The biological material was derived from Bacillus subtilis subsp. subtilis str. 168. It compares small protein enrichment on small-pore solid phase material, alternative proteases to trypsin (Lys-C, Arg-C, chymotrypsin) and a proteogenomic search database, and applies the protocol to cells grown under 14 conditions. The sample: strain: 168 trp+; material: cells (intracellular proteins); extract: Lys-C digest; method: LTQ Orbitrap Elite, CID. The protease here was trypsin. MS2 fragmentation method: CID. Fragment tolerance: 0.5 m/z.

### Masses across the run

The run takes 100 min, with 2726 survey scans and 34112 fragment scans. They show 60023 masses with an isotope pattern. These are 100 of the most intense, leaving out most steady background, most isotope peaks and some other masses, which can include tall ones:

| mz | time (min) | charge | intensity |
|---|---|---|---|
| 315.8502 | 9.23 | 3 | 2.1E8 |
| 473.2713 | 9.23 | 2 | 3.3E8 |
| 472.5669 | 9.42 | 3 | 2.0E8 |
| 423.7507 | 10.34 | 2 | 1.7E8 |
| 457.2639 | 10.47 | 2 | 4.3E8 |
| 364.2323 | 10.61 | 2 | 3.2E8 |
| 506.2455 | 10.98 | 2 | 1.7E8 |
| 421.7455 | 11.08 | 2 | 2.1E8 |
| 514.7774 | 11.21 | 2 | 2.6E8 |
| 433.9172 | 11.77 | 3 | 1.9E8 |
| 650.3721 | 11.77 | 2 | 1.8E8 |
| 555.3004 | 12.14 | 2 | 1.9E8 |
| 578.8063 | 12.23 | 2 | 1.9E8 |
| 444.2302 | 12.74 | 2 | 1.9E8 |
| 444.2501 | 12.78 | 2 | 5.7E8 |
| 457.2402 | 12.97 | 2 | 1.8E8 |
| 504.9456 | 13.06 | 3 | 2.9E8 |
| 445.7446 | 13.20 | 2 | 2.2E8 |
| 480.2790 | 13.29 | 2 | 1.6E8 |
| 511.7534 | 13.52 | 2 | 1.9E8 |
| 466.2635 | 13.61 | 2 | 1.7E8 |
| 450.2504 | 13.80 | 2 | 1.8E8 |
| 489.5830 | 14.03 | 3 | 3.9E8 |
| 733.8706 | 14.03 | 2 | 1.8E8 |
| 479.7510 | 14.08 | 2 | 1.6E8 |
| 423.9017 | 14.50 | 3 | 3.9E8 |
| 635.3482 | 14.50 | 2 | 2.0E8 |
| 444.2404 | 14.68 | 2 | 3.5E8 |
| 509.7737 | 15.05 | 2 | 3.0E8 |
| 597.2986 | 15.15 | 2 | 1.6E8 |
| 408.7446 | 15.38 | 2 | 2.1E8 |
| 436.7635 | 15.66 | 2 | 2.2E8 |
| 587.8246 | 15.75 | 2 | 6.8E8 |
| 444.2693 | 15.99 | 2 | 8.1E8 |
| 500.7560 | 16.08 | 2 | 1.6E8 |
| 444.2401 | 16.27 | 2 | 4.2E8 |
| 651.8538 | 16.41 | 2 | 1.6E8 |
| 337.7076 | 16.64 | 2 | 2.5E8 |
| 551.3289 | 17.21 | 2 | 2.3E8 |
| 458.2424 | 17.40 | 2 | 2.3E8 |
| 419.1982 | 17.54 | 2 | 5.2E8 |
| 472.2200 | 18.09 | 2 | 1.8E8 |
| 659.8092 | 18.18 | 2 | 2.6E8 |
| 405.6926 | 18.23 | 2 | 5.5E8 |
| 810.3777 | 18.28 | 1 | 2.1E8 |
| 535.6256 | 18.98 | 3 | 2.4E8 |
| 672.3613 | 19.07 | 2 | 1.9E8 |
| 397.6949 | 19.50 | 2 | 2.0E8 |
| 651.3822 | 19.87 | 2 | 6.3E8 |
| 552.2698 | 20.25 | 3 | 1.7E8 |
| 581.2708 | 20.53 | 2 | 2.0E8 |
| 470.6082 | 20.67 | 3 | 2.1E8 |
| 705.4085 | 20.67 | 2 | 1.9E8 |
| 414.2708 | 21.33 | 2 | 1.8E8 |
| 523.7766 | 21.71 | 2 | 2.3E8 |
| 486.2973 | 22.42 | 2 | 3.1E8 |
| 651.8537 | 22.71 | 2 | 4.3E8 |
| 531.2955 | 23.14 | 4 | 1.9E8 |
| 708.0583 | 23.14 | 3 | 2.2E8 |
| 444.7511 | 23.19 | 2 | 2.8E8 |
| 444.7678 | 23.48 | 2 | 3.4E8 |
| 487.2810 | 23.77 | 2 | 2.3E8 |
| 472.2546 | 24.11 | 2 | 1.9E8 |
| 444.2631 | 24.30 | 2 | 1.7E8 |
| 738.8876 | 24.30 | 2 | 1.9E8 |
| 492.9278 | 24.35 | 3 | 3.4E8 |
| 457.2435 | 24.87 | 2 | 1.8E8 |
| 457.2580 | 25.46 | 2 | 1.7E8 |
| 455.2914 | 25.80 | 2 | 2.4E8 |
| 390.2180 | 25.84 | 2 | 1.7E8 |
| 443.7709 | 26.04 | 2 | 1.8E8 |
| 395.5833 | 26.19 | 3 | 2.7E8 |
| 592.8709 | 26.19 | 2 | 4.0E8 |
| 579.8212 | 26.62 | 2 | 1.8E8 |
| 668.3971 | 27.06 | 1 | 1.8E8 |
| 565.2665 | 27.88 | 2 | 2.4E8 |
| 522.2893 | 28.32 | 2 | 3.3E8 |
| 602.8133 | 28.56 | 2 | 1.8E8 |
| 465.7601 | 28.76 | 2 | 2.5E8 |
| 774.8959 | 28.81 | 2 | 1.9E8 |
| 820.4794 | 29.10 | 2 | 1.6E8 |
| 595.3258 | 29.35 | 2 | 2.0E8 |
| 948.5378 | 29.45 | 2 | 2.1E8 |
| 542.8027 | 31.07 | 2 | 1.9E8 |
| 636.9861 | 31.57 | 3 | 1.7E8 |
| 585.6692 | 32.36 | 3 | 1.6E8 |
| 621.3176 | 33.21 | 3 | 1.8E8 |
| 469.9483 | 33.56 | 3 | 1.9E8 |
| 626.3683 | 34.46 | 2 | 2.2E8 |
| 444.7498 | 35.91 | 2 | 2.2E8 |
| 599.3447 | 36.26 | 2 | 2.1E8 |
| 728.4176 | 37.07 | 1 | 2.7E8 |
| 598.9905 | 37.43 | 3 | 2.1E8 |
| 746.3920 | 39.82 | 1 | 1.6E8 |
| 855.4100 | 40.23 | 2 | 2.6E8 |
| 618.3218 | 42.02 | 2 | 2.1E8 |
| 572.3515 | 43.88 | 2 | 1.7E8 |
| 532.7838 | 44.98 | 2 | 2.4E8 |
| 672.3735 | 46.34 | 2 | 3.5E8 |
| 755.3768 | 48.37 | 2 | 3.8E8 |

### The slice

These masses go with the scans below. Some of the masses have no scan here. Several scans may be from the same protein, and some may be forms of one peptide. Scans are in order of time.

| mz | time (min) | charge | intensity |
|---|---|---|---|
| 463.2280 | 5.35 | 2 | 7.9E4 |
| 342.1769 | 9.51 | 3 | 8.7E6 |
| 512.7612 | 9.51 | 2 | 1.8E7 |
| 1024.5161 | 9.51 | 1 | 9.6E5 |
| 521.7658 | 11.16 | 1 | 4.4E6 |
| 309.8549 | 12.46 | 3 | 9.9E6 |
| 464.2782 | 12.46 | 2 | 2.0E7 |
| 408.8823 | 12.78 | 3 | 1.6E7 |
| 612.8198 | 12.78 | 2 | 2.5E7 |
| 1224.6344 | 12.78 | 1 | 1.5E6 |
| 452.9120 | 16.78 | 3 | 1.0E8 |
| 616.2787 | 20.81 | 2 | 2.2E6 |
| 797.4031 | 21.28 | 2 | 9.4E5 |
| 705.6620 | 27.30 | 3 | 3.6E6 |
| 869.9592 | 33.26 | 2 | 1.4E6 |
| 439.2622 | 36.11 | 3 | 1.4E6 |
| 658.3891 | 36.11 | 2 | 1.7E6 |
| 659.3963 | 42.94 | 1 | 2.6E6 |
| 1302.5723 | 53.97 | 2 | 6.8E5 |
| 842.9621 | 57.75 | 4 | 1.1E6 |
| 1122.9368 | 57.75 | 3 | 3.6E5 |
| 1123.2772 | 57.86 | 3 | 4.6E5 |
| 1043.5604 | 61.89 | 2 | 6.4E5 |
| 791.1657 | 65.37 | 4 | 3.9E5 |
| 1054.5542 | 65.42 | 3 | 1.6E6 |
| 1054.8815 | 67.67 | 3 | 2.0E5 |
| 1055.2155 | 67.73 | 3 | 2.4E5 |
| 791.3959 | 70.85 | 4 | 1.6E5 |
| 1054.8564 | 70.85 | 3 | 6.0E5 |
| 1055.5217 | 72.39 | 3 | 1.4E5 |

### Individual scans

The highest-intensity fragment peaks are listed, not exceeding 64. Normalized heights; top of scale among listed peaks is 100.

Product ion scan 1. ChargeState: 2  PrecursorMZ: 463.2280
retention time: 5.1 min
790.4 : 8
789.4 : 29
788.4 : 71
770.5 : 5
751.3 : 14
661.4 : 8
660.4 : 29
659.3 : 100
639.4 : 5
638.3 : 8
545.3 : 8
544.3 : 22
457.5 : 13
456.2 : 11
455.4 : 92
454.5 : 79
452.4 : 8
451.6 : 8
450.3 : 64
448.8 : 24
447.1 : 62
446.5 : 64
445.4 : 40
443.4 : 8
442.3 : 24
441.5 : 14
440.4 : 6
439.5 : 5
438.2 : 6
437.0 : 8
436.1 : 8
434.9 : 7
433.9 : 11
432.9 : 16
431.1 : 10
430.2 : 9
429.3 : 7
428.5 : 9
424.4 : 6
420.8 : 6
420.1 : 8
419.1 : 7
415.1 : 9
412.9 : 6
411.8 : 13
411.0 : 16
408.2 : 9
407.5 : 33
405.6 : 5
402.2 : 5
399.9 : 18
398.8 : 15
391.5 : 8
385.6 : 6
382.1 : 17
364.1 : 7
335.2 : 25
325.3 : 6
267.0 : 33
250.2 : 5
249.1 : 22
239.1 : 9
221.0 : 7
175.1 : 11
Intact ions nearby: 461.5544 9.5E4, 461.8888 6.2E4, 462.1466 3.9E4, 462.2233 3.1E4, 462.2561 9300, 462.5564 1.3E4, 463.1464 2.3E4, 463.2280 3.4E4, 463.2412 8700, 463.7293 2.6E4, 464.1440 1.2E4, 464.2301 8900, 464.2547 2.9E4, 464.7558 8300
Annotated peaks:
y1 175.1
a2 239.1
b2-H2O 249.1
b2 267.0
b3-H2O 364.1
b3 382.1
y4 430.2
precursor-H2O++ 454.5
y5 544.3
y5 M+1 545.3
b6 638.3
y6 659.3
y6 M+1 660.4
b7 751.3
y7-H2O 770.5
y7 788.4
y7 M+1 789.4
Match: HEDNAAIR [high, 99%]
Protein: Large ribosomal subunit protein uL30 (rpmD, P19947)

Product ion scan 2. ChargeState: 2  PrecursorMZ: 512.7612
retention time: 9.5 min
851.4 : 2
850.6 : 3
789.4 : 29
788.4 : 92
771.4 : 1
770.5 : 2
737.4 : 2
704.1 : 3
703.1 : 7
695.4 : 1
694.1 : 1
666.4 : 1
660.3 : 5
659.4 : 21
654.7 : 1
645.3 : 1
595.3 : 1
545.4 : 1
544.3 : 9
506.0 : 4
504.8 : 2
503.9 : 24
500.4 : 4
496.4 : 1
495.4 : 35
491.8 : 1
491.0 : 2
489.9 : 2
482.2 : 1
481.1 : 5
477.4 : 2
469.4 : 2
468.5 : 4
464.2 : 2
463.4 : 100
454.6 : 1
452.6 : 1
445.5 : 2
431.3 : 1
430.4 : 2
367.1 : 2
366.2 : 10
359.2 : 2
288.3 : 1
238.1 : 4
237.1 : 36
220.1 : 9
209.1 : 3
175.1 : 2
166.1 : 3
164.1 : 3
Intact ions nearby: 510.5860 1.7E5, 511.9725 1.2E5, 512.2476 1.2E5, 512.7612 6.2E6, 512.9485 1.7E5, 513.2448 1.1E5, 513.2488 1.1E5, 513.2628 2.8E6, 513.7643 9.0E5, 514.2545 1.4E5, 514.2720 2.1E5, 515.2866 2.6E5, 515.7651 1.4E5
Compared with scan 1, this peptide measures about 99.07 Da heavier. Shared peaks include that scan's y1, y4, y5, y6 and y7. Shifted by that mass: that scan's b2 to 366.2 (b3 here), b3 to 481.1 (b4 here), b6 to 737.4 (b7 here), b7 to 850.6 (b8 here).
Annotated peaks:
y1 175.1
a2 209.1
b2-NH3 220.1
b2 237.1
y2 288.3
y3 359.2
b3 366.2
b3 M+1 367.1
y4 430.4
y8++ 463.4
b4 481.1
b4 M+1 482.2
precursor-H2O++ 503.9
y5 544.3
y5 M+1 545.4
b5 595.3
y6 659.4
y6 M+1 660.3
b7 737.4
y7-H2O 770.5
y7 788.4
y7 M+1 789.4
b8 850.6
b8 M+1 851.4
Match: VHEDNAAIR [high, 99%]
Protein: Large ribosomal subunit protein uL30 (rpmD, P19947)

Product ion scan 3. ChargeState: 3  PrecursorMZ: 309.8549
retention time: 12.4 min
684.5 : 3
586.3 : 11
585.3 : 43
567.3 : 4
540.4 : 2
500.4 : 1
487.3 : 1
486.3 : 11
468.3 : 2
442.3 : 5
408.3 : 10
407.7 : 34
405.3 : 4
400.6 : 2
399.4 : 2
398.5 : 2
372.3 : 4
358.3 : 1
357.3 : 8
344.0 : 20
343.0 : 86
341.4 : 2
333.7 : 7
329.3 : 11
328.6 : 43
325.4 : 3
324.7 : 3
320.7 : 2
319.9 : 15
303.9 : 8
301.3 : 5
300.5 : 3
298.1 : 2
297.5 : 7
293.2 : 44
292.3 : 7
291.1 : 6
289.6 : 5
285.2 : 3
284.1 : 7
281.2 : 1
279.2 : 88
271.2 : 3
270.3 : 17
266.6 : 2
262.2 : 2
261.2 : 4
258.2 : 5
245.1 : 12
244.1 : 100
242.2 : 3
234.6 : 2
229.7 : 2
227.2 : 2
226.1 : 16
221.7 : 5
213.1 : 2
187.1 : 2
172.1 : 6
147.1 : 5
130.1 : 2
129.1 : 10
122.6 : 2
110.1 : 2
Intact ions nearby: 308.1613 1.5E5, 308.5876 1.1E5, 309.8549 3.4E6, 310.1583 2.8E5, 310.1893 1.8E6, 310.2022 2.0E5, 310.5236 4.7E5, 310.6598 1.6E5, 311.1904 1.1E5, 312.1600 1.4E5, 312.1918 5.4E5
Annotated peaks:
y1-H2O 129.1
y1 147.1
y4++ 221.7
y2-H2O 226.1
b2 242.2
y2 244.1
b5++ 293.2
a3 329.3
y3 or b6++ 343.0
b3 357.3
b3 M+1 358.3
y7++ 407.7
y4 442.3
b4 486.3
b4 M+1 487.3
b5-H2O 567.3
b5 585.3
b5 M+1 586.3
b6 684.5
Match: LKDEVVPK [high, 99%]
Protein: ATP-dependent protease ATPase subunit ClpY (clpY, P39778)

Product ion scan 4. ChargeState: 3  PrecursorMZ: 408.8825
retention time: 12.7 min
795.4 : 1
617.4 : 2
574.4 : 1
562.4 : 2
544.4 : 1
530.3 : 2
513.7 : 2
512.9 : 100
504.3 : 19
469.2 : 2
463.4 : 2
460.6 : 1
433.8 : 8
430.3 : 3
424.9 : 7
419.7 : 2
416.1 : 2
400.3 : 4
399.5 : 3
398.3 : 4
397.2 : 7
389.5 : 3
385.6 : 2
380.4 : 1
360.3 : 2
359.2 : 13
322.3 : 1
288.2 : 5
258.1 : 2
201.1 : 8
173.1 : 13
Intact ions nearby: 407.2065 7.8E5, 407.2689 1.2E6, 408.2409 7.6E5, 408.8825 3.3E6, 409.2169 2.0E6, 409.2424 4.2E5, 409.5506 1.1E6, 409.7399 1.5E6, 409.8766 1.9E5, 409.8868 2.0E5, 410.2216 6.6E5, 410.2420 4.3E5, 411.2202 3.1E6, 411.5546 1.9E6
Relative to scan 2, the neutral mass is about 200.12 Da heavier. Recurring here: that scan's y2, y3, y4 and y5. Moved by the same mass: that scan's b5 to 795.4 (b7 here).
Annotated peaks:
a2 173.1
b2 201.1
y2 288.2
y3 359.2
y3 M+1 360.3
b8-H2O++ 424.9
y4 430.3
b8++ 433.8
b9++ 469.2
y9++ 512.9
y5 544.4
y10++ 562.4
b7 795.4
Match: TVVHEDNAAIR [high, 99%]
Protein: Large ribosomal subunit protein uL30 (rpmD, P19947)

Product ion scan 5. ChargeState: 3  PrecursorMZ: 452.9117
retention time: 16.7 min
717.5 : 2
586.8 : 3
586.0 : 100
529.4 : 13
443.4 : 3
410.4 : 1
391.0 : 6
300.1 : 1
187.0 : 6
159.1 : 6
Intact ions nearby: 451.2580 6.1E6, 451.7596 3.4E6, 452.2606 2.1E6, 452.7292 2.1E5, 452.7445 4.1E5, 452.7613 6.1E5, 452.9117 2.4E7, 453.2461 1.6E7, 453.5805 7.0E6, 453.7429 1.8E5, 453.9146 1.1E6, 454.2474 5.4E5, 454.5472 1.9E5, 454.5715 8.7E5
Annotated peaks:
a2 159.1
b2 187.0
b3 300.1
y10+++ 391.0
y9++ 529.4
y10++ 586.0
Match: SVIGRPEDQRVT [low, 60%]
Protein: Large ribosomal subunit protein uL30 (rpmD, P19947), if the peptide is right

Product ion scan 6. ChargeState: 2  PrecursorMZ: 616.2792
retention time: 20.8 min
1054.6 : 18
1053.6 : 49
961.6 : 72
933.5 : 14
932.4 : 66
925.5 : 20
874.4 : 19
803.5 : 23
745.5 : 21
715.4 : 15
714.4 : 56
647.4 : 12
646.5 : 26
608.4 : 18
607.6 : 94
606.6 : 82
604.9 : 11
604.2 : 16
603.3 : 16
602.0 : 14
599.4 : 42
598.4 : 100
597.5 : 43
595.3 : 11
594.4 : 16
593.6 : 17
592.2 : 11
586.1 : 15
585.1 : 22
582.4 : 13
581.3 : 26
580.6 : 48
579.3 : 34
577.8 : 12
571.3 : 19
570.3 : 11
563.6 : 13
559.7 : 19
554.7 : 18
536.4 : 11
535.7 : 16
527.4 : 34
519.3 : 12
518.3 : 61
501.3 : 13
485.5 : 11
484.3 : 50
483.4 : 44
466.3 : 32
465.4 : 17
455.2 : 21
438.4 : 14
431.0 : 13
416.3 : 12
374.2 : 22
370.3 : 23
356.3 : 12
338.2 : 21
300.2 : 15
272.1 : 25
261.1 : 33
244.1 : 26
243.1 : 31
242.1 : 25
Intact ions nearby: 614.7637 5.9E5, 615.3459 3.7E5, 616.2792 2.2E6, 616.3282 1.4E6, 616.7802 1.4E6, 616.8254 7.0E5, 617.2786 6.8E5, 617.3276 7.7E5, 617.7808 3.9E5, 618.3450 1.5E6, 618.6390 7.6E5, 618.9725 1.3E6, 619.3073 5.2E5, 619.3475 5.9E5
Annotated peaks:
b2 300.2
y4 518.3
y4 M+1 519.3
b8++ 527.4
precursor-H2O++ 607.6
b5 714.4
b5 M+1 715.4
y6 803.5
b7 925.5
y7 932.4
y7 M+1 933.5
b8 1053.6
b8 M+1 1054.6
Match: LWEREPNQC(+57.02) [high, 99%]
Protein: Adenosine 5'-phosphosulfate reductase 1 (cysH, P94498)

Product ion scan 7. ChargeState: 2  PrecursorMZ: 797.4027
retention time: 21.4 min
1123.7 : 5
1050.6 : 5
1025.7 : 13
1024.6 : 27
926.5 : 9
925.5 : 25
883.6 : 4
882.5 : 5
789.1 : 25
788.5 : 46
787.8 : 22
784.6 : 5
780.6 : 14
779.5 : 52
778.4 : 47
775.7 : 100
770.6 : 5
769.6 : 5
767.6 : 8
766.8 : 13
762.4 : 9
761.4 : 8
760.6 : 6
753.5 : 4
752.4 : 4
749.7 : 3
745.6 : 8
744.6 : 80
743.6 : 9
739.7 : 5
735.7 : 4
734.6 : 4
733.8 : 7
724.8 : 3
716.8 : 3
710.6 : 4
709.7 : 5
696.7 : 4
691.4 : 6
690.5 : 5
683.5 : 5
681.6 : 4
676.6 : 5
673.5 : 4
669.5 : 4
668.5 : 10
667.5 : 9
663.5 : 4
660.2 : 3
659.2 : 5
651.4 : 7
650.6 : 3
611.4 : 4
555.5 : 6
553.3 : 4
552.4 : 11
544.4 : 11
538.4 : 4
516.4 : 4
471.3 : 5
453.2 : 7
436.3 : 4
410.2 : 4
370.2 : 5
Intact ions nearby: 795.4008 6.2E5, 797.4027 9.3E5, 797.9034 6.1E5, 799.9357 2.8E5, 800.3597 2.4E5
Annotated peaks:
b3 370.2
b4-H2O 453.2
b4 471.3
y5 544.4
b5-H2O 552.4
b6-H2O 651.4
y8 925.5
y8 M+1 926.5
y9 1024.6
y9 M+1 1025.7
b9 1050.6
y10 1123.7
Match: (+26.02)-TNQTVVHEDNAAIR [fairly high, 85%]
Protein: Large ribosomal subunit protein uL30 (rpmD, P19947)

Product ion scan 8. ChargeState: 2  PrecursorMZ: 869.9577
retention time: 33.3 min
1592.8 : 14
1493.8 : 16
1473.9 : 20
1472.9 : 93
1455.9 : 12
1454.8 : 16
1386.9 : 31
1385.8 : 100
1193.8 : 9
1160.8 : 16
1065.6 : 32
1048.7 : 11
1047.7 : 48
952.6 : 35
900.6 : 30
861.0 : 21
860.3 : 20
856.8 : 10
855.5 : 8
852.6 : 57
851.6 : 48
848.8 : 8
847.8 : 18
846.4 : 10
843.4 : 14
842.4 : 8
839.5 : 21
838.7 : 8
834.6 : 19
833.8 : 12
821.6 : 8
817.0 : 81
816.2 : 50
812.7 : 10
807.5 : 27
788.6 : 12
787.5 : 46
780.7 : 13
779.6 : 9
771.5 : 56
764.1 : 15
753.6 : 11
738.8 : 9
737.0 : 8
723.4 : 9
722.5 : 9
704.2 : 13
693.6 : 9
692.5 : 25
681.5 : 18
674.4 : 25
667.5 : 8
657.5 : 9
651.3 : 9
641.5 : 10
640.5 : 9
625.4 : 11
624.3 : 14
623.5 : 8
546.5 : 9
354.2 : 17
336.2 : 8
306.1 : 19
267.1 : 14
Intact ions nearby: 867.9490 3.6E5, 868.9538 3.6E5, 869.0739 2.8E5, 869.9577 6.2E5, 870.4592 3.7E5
Annotated peaks:
b2 267.1
b3-H2O 336.2
b3 354.2
y5 546.5
y6 or b6-H2O 674.4
b6 692.5
y13++ 737.0
y7 787.5
y7 M+1 788.6
b7-H2O 821.6
b7 839.5
precursor-H2O++ 861.0
y8 900.6
b8 952.6
y9 1047.7
y9 M+1 1048.7
b9 1065.6
y10 1160.8
b10 1193.8
y12 1385.8
y12 M+1 1386.9
y13-H2O 1454.8
y13-H2O M+1 1455.9
y13 1472.9
y13 M+1 1473.9
b13 1493.8
b14 1592.8
Match: HESPQIFIIQNGEVK [high, 99%]
Protein: Monothiol bacilliredoxin BrxC (brxC, P39914)

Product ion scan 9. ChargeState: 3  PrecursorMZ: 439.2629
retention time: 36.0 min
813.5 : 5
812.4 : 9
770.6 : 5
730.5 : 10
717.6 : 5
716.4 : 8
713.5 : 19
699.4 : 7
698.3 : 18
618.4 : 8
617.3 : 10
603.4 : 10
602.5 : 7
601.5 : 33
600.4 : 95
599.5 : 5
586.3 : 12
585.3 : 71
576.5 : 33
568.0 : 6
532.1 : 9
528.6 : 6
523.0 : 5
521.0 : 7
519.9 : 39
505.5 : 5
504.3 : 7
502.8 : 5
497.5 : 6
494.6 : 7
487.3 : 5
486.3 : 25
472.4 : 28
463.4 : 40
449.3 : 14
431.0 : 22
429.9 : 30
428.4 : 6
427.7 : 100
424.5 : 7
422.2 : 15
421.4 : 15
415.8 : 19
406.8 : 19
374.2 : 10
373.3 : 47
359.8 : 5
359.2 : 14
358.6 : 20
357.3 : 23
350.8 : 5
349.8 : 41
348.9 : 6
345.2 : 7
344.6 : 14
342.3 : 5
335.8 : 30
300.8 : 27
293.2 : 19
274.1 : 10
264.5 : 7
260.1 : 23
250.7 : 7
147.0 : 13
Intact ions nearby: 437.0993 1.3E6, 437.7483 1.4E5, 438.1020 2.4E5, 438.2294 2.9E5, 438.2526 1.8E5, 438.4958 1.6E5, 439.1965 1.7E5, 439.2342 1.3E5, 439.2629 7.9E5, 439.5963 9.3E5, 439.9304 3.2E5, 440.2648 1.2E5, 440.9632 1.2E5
Annotated peaks:
y1 147.0
y2 260.1
b5-H2O++ 293.2
y5++ 300.8
b6-H2O++ 349.8
y6++ 357.3
b6++ 358.6
y3 373.3
y3 M+1 374.2
b7-H2O++ 406.8
b7++ 415.8
b3 449.3
b8-H2O++ 463.4
b8++ 472.4
y4 486.3
y4 M+1 487.3
b9-H2O++ 519.9
b10-H2O++ 576.5
b10++ 585.3
y5 600.4
y5 M+1 601.5
b5 603.4
b6-H2O 698.3
y6 713.5
b6 716.4
y7 770.6
b7-H2O 812.4
b7-H2O M+1 813.5
Match: ERYPGLNIILK [high, 99%]
Protein: Adenosine 5'-phosphosulfate reductase 1 (cysH, P94498)

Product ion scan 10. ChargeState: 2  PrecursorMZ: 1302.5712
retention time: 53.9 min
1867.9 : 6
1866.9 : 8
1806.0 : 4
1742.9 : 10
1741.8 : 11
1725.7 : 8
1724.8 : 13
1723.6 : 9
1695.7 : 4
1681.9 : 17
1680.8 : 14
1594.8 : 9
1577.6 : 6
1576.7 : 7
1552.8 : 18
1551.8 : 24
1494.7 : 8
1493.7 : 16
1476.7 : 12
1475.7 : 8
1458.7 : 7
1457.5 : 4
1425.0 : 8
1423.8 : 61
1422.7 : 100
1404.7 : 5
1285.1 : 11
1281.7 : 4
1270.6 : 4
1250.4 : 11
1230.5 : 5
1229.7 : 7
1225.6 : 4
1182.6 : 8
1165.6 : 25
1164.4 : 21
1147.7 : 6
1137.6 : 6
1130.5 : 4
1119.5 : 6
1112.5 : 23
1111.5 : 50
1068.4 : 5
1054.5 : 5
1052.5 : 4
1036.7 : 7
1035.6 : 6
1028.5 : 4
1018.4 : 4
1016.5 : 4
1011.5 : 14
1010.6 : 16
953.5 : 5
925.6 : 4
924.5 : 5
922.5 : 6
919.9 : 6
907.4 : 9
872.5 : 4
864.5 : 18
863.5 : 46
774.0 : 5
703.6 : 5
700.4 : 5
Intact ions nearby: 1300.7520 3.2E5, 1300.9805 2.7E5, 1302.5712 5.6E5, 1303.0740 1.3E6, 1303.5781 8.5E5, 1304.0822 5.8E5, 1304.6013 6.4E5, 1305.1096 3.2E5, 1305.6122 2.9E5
Annotated peaks:
y7 863.5
y7 M+1 864.5
b7-NH3 907.4
b7 924.5
y8 1010.6
b8-H2O 1035.6
y9 1111.5
y9 M+1 1112.5
b9-H2O 1164.4
b9-NH3 1165.6
b9 1182.6
y12-H2O 1404.7
y12 1422.7
y12 M+1 1423.8
b12-H2O 1475.7
b12-NH3 1476.7
b12 1493.7
b12 M+1 1494.7
y13 1551.8
y13 M+1 1552.8
b13-H2O 1576.7
b13-H2O M+1 1577.6
b13 1594.8
y14 1680.8
y14 M+1 1681.9
b14-NH3 1724.8
b14-NH3 M+1 1725.7
b14 1741.8
b14 M+1 1742.9
y15 1866.9
y15 M+1 1867.9
Match: MLTYDNWEEPTITFPEDDPYK [fairly high, 90%]
Protein: Adenosine 5'-phosphosulfate reductase 1 (cysH, P94498)

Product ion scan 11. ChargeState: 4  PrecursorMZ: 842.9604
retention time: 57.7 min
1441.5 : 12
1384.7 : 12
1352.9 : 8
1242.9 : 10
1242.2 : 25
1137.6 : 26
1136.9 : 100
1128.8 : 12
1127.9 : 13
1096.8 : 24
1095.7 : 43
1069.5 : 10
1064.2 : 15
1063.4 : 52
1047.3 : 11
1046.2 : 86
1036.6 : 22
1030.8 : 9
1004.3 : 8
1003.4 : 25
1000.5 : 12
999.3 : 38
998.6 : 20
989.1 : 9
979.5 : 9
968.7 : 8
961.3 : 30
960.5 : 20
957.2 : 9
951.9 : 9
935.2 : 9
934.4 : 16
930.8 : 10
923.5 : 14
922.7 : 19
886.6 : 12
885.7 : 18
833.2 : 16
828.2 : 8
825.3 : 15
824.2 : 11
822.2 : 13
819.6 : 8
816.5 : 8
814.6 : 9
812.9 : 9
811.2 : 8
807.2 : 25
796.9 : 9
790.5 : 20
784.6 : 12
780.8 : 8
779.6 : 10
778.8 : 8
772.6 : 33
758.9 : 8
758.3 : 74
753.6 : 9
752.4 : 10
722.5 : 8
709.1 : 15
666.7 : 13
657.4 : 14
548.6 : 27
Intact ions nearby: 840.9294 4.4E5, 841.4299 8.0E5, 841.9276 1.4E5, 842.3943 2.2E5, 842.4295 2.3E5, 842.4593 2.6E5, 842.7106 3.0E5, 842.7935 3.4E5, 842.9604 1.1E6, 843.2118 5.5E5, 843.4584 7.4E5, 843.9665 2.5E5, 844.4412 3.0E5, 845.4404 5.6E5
Annotated peaks:
y10++ 548.6
y6 657.4
y7 772.6
b7 784.6
y14++ 807.2
y8 885.7
y8 M+1 886.6
y9 998.6
b26+++ or b17++ 999.3
b18++ 1063.4
y10 1095.7
y10 M+1 1096.8
b19++ 1136.9
b21++ 1242.2
y11 1242.9
y12-H2O 1352.9
b24++ 1384.7
b25++ 1441.5
Match: LVDLN(+0.98)VERVDKEEQSIEQFPLIDGLIINK picked at isotope +1 [low, 40%]; or LVDLNVERVDKEEQSIEQFPLIDGLIINK picked at isotope +2 [very low, 30%]; or LVDLNVERVDKEEQ(+0.98)SIEQFPLIDGLIINK picked at isotope +1 [very low, 10%]; or LVDLNVERVDKEEQSIEQ(+0.98)FPLIDGLIINK picked at isotope +1 [very low, 10%]
A deamidated peptide is hard to tell from a heavier isotope of the unmodified one.
Protein: Uncharacterized protein YwpF (ywpF, P94588)

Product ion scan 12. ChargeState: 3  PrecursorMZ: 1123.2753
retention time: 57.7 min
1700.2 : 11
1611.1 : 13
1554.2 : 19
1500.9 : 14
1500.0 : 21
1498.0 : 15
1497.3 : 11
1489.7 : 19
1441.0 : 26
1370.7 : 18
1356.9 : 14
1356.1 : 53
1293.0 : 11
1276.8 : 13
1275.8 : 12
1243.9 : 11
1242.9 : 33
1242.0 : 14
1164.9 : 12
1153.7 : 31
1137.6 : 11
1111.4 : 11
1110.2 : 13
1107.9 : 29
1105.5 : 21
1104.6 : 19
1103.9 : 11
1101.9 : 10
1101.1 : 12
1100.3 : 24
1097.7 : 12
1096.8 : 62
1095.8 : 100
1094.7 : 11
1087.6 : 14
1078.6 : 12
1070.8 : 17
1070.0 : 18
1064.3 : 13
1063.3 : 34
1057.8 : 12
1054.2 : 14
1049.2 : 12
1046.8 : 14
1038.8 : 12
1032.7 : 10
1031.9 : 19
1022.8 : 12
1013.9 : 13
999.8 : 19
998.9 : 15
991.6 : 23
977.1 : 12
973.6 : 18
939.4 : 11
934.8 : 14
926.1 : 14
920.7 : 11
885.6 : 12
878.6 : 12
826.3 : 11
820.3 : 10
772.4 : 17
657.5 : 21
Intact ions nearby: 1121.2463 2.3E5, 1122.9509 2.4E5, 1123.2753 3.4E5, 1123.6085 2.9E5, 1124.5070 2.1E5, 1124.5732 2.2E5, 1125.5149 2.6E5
Annotated peaks:
y6 657.5
y7 772.4
y8 885.6
b16++ 934.8
b9 1038.8
b18-H2O++ 1054.2
b18++ 1063.3
y10 1095.8
y10 M+1 1096.8
y19++ 1107.9
b10 1153.7
b21++ 1242.0
y11 1242.9
y11 M+1 1243.9
y22++ 1293.0
b23++ 1356.1
y12 1370.7
b25++ 1441.0
b26++ 1497.3
y13 1500.0
y13 M+1 1500.9
b27++ 1554.2
b28++ 1611.1
y15 1700.2
Match: LVDLNVERVDKEEQSIEQFPLIDGLIINK picked at isotope +1 [low, 55%]; or LVDLNVERVDKEEQ(+0.98)SIEQFPLIDGLIINK [very low, 30%]; or LVDLN(+0.98)VERVDKEEQSIEQFPLIDGLIINK [very low, 10%]
A deamidated peptide is hard to tell from a heavier isotope of the unmodified one.
Protein: Uncharacterized protein YwpF (ywpF, P94588)

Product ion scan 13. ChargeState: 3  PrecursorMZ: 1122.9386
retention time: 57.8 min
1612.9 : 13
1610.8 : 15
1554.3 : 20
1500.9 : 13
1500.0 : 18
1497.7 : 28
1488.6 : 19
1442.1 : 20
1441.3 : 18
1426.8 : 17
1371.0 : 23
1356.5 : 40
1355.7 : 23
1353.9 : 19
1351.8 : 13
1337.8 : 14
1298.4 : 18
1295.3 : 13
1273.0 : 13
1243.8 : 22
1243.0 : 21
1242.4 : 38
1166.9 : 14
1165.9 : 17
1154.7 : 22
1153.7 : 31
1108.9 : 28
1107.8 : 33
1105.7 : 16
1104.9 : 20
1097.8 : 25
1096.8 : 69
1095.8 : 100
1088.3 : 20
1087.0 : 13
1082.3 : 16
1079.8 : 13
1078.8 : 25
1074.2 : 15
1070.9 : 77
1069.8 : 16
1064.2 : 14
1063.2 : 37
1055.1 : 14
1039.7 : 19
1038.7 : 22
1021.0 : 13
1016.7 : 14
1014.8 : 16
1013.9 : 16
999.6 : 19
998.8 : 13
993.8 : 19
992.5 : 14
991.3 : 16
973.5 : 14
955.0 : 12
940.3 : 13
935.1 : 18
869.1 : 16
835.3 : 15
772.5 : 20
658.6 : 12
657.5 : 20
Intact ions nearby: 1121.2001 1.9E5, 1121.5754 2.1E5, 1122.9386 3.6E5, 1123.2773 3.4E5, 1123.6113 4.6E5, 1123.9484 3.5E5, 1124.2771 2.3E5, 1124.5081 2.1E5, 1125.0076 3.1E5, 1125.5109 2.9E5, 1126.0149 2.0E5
Annotated peaks:
y6 657.5
y7 772.5
b15-H2O++ 869.1
b9 1038.7
b9 M+1 1039.7
b18++ 1063.2
y10 1095.8
y10 M+1 1096.8
y19++ 1107.8
b10 1153.7
b10 M+1 1154.7
b22++ 1298.4
b23++ 1355.7
y13 1500.0
y13 M+1 1500.9
y14 1612.9
Match: LVDLNVERVDKEEQSIEQFPLIDGLIINK [fairly high, 90%]
Protein: Uncharacterized protein YwpF (ywpF, P94588)

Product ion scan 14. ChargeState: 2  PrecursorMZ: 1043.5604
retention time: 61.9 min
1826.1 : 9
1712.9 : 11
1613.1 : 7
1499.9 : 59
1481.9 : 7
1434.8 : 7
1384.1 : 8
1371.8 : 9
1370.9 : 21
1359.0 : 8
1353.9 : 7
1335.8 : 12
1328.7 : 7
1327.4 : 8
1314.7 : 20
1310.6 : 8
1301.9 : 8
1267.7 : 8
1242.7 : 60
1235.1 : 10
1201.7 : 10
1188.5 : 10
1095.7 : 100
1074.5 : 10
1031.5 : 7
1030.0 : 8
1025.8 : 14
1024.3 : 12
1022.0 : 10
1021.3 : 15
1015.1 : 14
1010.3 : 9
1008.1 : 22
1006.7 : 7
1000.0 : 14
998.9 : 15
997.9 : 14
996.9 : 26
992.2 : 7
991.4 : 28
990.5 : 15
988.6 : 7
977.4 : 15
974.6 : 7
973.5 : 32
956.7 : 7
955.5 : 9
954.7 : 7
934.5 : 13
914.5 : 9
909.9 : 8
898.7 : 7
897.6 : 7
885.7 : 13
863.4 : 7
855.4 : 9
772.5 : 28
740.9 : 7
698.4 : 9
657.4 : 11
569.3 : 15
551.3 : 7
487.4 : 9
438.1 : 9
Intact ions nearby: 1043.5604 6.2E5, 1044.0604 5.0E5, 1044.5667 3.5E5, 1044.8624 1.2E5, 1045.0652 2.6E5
Against scan 13, the neutral mass is about 1280.69 Da lighter. Shared peaks include scan 13's y6, y7, y10, y13 and y14.
Annotated peaks:
y4 487.4
b5-H2O 569.3
y6 657.4
b6-H2O 698.4
y7 772.5
y8 885.7
y16++ 914.5
b8-H2O 973.5
b8 991.4
y10 1095.7
b10 1201.7
y11 1242.7
b11 1314.7
y12-NH3 1353.9
y12 1370.9
y12 M+1 1371.8
y13-H2O 1481.9
y13 1499.9
y14 1613.1
b15 1712.9
b16 1826.1
Match: EEQSIEQFPLIDGLIINK [high, 99%]
Protein: Uncharacterized protein YwpF (ywpF, P94588)

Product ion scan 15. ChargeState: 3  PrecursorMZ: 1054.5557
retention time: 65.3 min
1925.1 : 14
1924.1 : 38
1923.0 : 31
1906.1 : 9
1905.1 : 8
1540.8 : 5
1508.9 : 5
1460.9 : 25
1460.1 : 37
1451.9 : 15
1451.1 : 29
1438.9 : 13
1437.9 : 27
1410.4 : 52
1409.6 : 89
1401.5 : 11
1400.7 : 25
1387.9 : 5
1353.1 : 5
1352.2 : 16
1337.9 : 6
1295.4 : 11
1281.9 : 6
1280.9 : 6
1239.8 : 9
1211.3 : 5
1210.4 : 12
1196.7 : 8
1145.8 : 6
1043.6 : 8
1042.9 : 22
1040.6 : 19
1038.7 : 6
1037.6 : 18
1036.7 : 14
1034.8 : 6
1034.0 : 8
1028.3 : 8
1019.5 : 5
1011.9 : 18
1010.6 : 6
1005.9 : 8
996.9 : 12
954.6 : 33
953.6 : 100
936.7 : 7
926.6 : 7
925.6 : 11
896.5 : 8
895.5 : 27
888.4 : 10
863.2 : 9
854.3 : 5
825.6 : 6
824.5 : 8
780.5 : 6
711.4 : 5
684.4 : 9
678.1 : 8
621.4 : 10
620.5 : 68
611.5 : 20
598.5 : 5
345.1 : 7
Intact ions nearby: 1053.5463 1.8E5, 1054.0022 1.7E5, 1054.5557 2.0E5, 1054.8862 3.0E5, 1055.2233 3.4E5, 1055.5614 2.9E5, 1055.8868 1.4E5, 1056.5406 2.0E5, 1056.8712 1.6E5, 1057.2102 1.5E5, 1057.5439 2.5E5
Annotated peaks:
y3 345.1
b10++ 598.5
y11++ 620.5
y12++ 678.1
b7-H2O 780.5
y16++ 863.2
y24+++ 888.4
b16-H2O++ 895.5
b8-H2O 936.7
b27+++ or y27-H2O+++ 1005.9
y27+++ 1011.9
y19++ 1040.6
b20++ 1145.8
b21++ 1210.4
y11 1239.8
a11 1280.9
b23++ 1295.4
b25-H2O++ or b25-NH3++ 1400.7
b25++ 1409.6
b12 1437.9
b12 M+1 1438.9
b26-H2O++ 1451.1
b26++ 1460.1
b13 1508.9
y14 1540.8
b17-H2O 1905.1
b17-H2O M+1 1906.1
b17 1923.0
b17 M+1 1924.1
Match: EQIEQAVRQILEAIGEDPNREGLLDTPK [high, 99%]
Protein: GTP cyclohydrolase 1 (folE, P19465)

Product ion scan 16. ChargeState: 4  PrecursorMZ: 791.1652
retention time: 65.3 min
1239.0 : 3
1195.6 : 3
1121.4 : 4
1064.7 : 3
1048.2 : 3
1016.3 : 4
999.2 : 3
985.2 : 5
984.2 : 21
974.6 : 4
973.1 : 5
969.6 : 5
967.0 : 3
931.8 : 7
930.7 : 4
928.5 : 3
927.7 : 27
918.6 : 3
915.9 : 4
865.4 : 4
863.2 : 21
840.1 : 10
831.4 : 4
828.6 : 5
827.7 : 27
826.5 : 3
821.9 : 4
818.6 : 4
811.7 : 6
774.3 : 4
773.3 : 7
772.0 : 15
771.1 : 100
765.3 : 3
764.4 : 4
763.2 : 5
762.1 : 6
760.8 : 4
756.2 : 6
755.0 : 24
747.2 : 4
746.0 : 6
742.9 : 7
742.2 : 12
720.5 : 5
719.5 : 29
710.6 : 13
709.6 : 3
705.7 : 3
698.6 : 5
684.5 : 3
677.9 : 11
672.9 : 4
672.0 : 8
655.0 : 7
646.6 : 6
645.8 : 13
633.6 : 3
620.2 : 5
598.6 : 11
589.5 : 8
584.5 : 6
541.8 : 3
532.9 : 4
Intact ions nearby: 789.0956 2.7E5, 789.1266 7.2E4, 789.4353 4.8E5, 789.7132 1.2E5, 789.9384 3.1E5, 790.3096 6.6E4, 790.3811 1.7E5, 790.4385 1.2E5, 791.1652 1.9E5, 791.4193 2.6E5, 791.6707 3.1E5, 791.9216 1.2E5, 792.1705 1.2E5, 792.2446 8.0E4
Same neutral mass as scan 15, in a different charge state and at about the same time. Shared peaks include scan 15's b10++, y12++ and y16++.
Annotated peaks:
b10++ 598.6
y12++ 677.9
b12++ 719.5
y13++ 742.2
b13++ 755.0
y14++ 771.1
y15++ 827.7
b15++ 840.1
y16++ 863.2
y17++ 927.7
y18++ 984.2
b10 1195.6
Match: EQIEQAVRQILEAIGEDPNREGLLDTPK [high, 99%]
Protein: GTP cyclohydrolase 1 (folE, P19465)

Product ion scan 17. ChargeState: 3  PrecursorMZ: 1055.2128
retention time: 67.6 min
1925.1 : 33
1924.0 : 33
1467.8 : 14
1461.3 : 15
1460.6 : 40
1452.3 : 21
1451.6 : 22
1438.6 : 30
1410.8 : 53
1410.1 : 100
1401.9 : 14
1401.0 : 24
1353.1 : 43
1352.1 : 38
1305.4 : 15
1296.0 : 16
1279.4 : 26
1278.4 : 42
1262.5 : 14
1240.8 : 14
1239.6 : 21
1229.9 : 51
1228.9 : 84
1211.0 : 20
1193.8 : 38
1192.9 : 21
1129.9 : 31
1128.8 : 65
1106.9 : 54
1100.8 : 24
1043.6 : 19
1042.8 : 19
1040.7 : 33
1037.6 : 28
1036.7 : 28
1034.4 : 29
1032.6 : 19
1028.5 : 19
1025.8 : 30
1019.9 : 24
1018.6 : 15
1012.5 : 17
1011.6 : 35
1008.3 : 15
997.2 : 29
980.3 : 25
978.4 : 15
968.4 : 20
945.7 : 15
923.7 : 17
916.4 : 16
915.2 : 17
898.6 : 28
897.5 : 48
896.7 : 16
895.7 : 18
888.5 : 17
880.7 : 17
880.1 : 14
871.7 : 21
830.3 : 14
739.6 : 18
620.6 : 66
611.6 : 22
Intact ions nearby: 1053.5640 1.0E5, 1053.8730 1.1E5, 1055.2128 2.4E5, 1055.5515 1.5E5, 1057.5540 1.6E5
Annotated peaks:
y24+++ 888.5
y9 1028.5
b21++ 1211.0
b22++ 1239.6
b23++ 1296.0
b24++ 1353.1
b25++ 1410.1
b12 1438.6
b26++ 1460.6
y13-NH3 1467.8
b17 1924.0
b17 M+1 1925.1
Match: EQ(+0.98)IEQAVRQILEAIGEDPN(+0.98)REGLLDTPK [very low, 20%]; or EQIEQ(+0.98)AVRQILEAIGEDPN(+0.98)REGLLDTPK [very low, 15%]; or EQIEQAVRQ(+0.98)ILEAIGEDPN(+0.98)REGLLDTPK [very low, 15%]; or EQ(+0.98)IEQAVRQILEAIGEDPNREGLLDTPK picked at isotope +1 [very low, 5%]
Protein: GTP cyclohydrolase 1 (folE, P19465), if the peptide is right

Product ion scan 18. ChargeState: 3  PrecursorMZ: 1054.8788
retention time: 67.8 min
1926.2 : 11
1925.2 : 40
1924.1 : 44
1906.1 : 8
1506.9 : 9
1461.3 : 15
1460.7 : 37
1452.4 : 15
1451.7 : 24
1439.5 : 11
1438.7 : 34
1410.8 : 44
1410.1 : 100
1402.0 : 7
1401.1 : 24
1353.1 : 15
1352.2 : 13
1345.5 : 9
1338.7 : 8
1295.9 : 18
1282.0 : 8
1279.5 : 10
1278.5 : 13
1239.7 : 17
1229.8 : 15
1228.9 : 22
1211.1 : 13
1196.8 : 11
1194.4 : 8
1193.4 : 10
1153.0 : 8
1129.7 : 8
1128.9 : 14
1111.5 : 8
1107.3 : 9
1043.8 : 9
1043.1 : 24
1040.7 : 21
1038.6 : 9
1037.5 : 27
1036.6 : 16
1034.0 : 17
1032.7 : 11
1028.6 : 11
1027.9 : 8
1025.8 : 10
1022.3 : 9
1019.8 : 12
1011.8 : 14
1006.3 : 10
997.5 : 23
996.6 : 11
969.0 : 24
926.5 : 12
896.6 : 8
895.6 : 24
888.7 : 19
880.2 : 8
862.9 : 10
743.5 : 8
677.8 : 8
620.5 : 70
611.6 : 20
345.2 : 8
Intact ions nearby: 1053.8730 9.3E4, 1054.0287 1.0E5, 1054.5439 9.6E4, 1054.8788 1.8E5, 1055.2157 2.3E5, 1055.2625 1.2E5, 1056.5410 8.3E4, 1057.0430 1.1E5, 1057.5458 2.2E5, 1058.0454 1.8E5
Annotated peaks:
y3 345.2
y11++ 620.5
y12++ 677.8
y7 743.5
y16++ 862.9
y26+++ 969.0
y9 1028.6
y19++ 1040.7
b10 1196.8
b21++ 1211.1
y11 1239.7
b23++ 1295.9
b24++ 1352.2
b25++ 1410.1
b12 1438.7
b26++ 1460.7
b17-H2O 1906.1
b17 1924.1
b17 M+1 1925.2
Match: EQ(+0.98)IEQAVRQILEAIGEDPNREGLLDTPK [very low, 25%]; or EQIEQAVRQ(+0.98)ILEAIGEDPNREGLLDTPK [very low, 5%]; or EQIEQ(+0.98)AVRQILEAIGEDPNREGLLDTPK [very low, 5%]
These differ only in where the modification sits.
Protein: GTP cyclohydrolase 1 (folE, P19465), if the peptide is right

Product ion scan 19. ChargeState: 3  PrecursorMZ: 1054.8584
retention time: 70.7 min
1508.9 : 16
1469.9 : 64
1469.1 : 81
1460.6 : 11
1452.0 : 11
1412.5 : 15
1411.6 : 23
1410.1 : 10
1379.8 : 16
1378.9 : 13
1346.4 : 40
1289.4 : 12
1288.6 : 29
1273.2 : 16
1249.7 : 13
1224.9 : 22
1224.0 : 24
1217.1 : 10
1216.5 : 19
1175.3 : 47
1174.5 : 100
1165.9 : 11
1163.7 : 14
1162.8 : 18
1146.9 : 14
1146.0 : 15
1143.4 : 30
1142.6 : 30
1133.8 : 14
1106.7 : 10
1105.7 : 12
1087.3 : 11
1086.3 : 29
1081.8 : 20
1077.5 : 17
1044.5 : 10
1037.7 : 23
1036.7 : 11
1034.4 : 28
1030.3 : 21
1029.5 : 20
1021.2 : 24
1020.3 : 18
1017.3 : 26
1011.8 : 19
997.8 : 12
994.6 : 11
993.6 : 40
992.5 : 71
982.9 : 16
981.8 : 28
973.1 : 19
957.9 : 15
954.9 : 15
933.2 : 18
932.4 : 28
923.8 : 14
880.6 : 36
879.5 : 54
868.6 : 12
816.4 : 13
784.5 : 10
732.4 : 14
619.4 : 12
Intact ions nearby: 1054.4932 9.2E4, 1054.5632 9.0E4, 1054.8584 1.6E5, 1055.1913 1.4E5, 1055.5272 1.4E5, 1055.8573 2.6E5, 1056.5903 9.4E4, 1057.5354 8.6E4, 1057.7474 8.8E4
Annotated peaks:
y5 619.4
y6 732.4
b7 816.4
y7 879.5
y7 M+1 880.6
y16++ 932.4
y17++ 981.8
y8 992.5
y8 M+1 993.6
y18++ or y27+++ 1017.3
b19++ 1029.5
y19++ 1081.8
b20++ 1086.3
y9 1105.7
y9 M+1 1106.7
b21++ 1142.6
y20++ 1146.0
y10 1162.8
y10 M+1 1163.7
y21++ 1174.5
b22++ 1216.5
y11 1249.7
y12 1378.9
y25++ or b13-NH3 1411.6
y26++ 1469.1
b27++ 1508.9
Match: LIDMDEVGQEAVQRAEESGIIFIDEIDK [high, 99%]
Protein: ATP-dependent protease ATPase subunit ClpY (clpY, P39778)

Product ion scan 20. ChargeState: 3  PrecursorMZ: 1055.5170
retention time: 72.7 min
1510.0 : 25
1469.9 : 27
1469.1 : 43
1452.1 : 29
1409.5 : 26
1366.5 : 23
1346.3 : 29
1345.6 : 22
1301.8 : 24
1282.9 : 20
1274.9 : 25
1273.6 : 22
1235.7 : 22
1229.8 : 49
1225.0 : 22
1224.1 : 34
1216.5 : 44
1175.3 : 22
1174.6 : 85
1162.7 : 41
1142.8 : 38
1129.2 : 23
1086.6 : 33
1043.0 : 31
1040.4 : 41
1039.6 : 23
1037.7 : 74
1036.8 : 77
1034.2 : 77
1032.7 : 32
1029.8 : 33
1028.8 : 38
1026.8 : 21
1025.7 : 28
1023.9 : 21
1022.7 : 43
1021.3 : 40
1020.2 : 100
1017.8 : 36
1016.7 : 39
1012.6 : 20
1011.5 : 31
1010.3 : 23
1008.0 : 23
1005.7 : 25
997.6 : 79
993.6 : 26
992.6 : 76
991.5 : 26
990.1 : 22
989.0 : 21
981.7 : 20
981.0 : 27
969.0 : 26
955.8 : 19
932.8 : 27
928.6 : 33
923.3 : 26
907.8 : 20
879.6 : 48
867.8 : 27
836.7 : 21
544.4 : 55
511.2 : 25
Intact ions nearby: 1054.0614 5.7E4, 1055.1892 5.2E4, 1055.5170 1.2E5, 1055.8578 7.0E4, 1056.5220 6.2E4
Annotated peaks:
y15++ 867.8
y7 879.6
y16++ 932.8
y8 992.6
y8 M+1 993.6
b20++ 1086.6
y10 1162.7
y21++ 1174.6
b22++ 1216.5
y22++ 1224.1
b23++ 1273.6
y24++ 1346.3
b26++ 1452.1
y26++ 1469.1
Match: LIDMDEVGQEAVQ(+0.98)RAEESGIIFIDEIDK picked at isotope +1 [low, 55%]; or LIDMDEVGQ(+0.98)EAVQRAEESGIIFIDEIDK picked at isotope +1 [very low, 35%]
Protein: ATP-dependent protease ATPase subunit ClpY (clpY, P39778)

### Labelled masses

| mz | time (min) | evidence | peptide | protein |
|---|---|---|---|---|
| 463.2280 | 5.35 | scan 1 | HEDNAAIR | rpmD |
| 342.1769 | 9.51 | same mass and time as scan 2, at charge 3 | VHEDNAAIR | rpmD |
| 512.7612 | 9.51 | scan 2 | VHEDNAAIR | rpmD |
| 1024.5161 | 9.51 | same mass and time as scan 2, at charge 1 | VHEDNAAIR | rpmD |
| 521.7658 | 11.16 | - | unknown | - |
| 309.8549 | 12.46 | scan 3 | LKDEVVPK | clpY |
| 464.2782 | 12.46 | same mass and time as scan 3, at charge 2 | LKDEVVPK | clpY |
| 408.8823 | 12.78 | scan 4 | TVVHEDNAAIR | rpmD |
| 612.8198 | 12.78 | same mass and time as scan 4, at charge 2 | TVVHEDNAAIR | rpmD |
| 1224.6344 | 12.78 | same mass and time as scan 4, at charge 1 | TVVHEDNAAIR | rpmD |
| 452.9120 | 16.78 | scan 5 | SVIGRPEDQRVT (uncertain) | rpmD, if the peptide is right |
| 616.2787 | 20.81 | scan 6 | LWEREPNQC(+57.02) | cysH |
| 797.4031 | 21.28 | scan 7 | (+26.02)-TNQTVVHEDNAAIR | rpmD |
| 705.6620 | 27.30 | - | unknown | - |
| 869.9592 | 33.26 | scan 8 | HESPQIFIIQNGEVK | brxC |
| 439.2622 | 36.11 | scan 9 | ERYPGLNIILK | cysH |
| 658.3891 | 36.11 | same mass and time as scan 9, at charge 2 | ERYPGLNIILK | cysH |
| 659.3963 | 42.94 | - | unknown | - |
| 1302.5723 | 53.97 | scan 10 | MLTYDNWEEPTITFPEDDPYK | cysH |
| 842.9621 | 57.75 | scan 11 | LVDLN(+0.98)VERVDKEEQSIEQFPLIDGLIINK picked at isotope +1 (uncertain) | ywpF |
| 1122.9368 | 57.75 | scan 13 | LVDLNVERVDKEEQSIEQFPLIDGLIINK | ywpF |
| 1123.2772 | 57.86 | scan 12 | LVDLNVERVDKEEQSIEQFPLIDGLIINK picked at isotope +1 (uncertain) | ywpF |
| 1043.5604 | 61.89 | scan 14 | EEQSIEQFPLIDGLIINK | ywpF |
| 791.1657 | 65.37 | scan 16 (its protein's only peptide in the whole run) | EQIEQAVRQILEAIGEDPNREGLLDTPK | folE (rests on one peptide) |
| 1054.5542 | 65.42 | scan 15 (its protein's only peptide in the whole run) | EQIEQAVRQILEAIGEDPNREGLLDTPK | folE (rests on one peptide) |
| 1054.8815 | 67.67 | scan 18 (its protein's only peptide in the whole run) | EQ(+0.98)IEQAVRQILEAIGEDPNREGLLDTPK (only a guess) | folE, if the peptide is right (rests on one peptide) |
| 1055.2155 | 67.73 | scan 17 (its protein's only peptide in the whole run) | EQ(+0.98)IEQAVRQILEAIGEDPN(+0.98)REGLLDTPK (only a guess) | folE, if the peptide is right (rests on one peptide) |
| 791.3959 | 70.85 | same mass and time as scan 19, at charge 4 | LIDMDEVGQEAVQRAEESGIIFIDEIDK | clpY |
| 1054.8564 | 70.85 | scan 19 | LIDMDEVGQEAVQRAEESGIIFIDEIDK | clpY |
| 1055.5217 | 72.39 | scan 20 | LIDMDEVGQEAVQ(+0.98)RAEESGIIFIDEIDK picked at isotope +1 (uncertain) | clpY |

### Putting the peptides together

- Scans 1, 2, 4 and 7: 4 peptides of Large ribosomal subunit protein uL30 (rpmD, P19947). These scans cover residues 31-44 of its 59 residues. Scan 5 may belong here too.
- Scans 3, 19 and 20: 2 peptides of ATP-dependent protease ATPase subunit ClpY (clpY, P39778). These scans cover residues 46-53 and 256-283 of its 467 residues.
- Scans 6, 9 and 10: 3 peptides of Adenosine 5'-phosphosulfate reductase 1 (cysH, P94498). These scans cover residues 1-21, 85-95 and 112-120 of its 233 residues.
- Scans 11, 12, 13 and 14: 2 peptides of Uncharacterized protein YwpF (ywpF, P94588). These scans cover residues 6-34 of its 136 residues.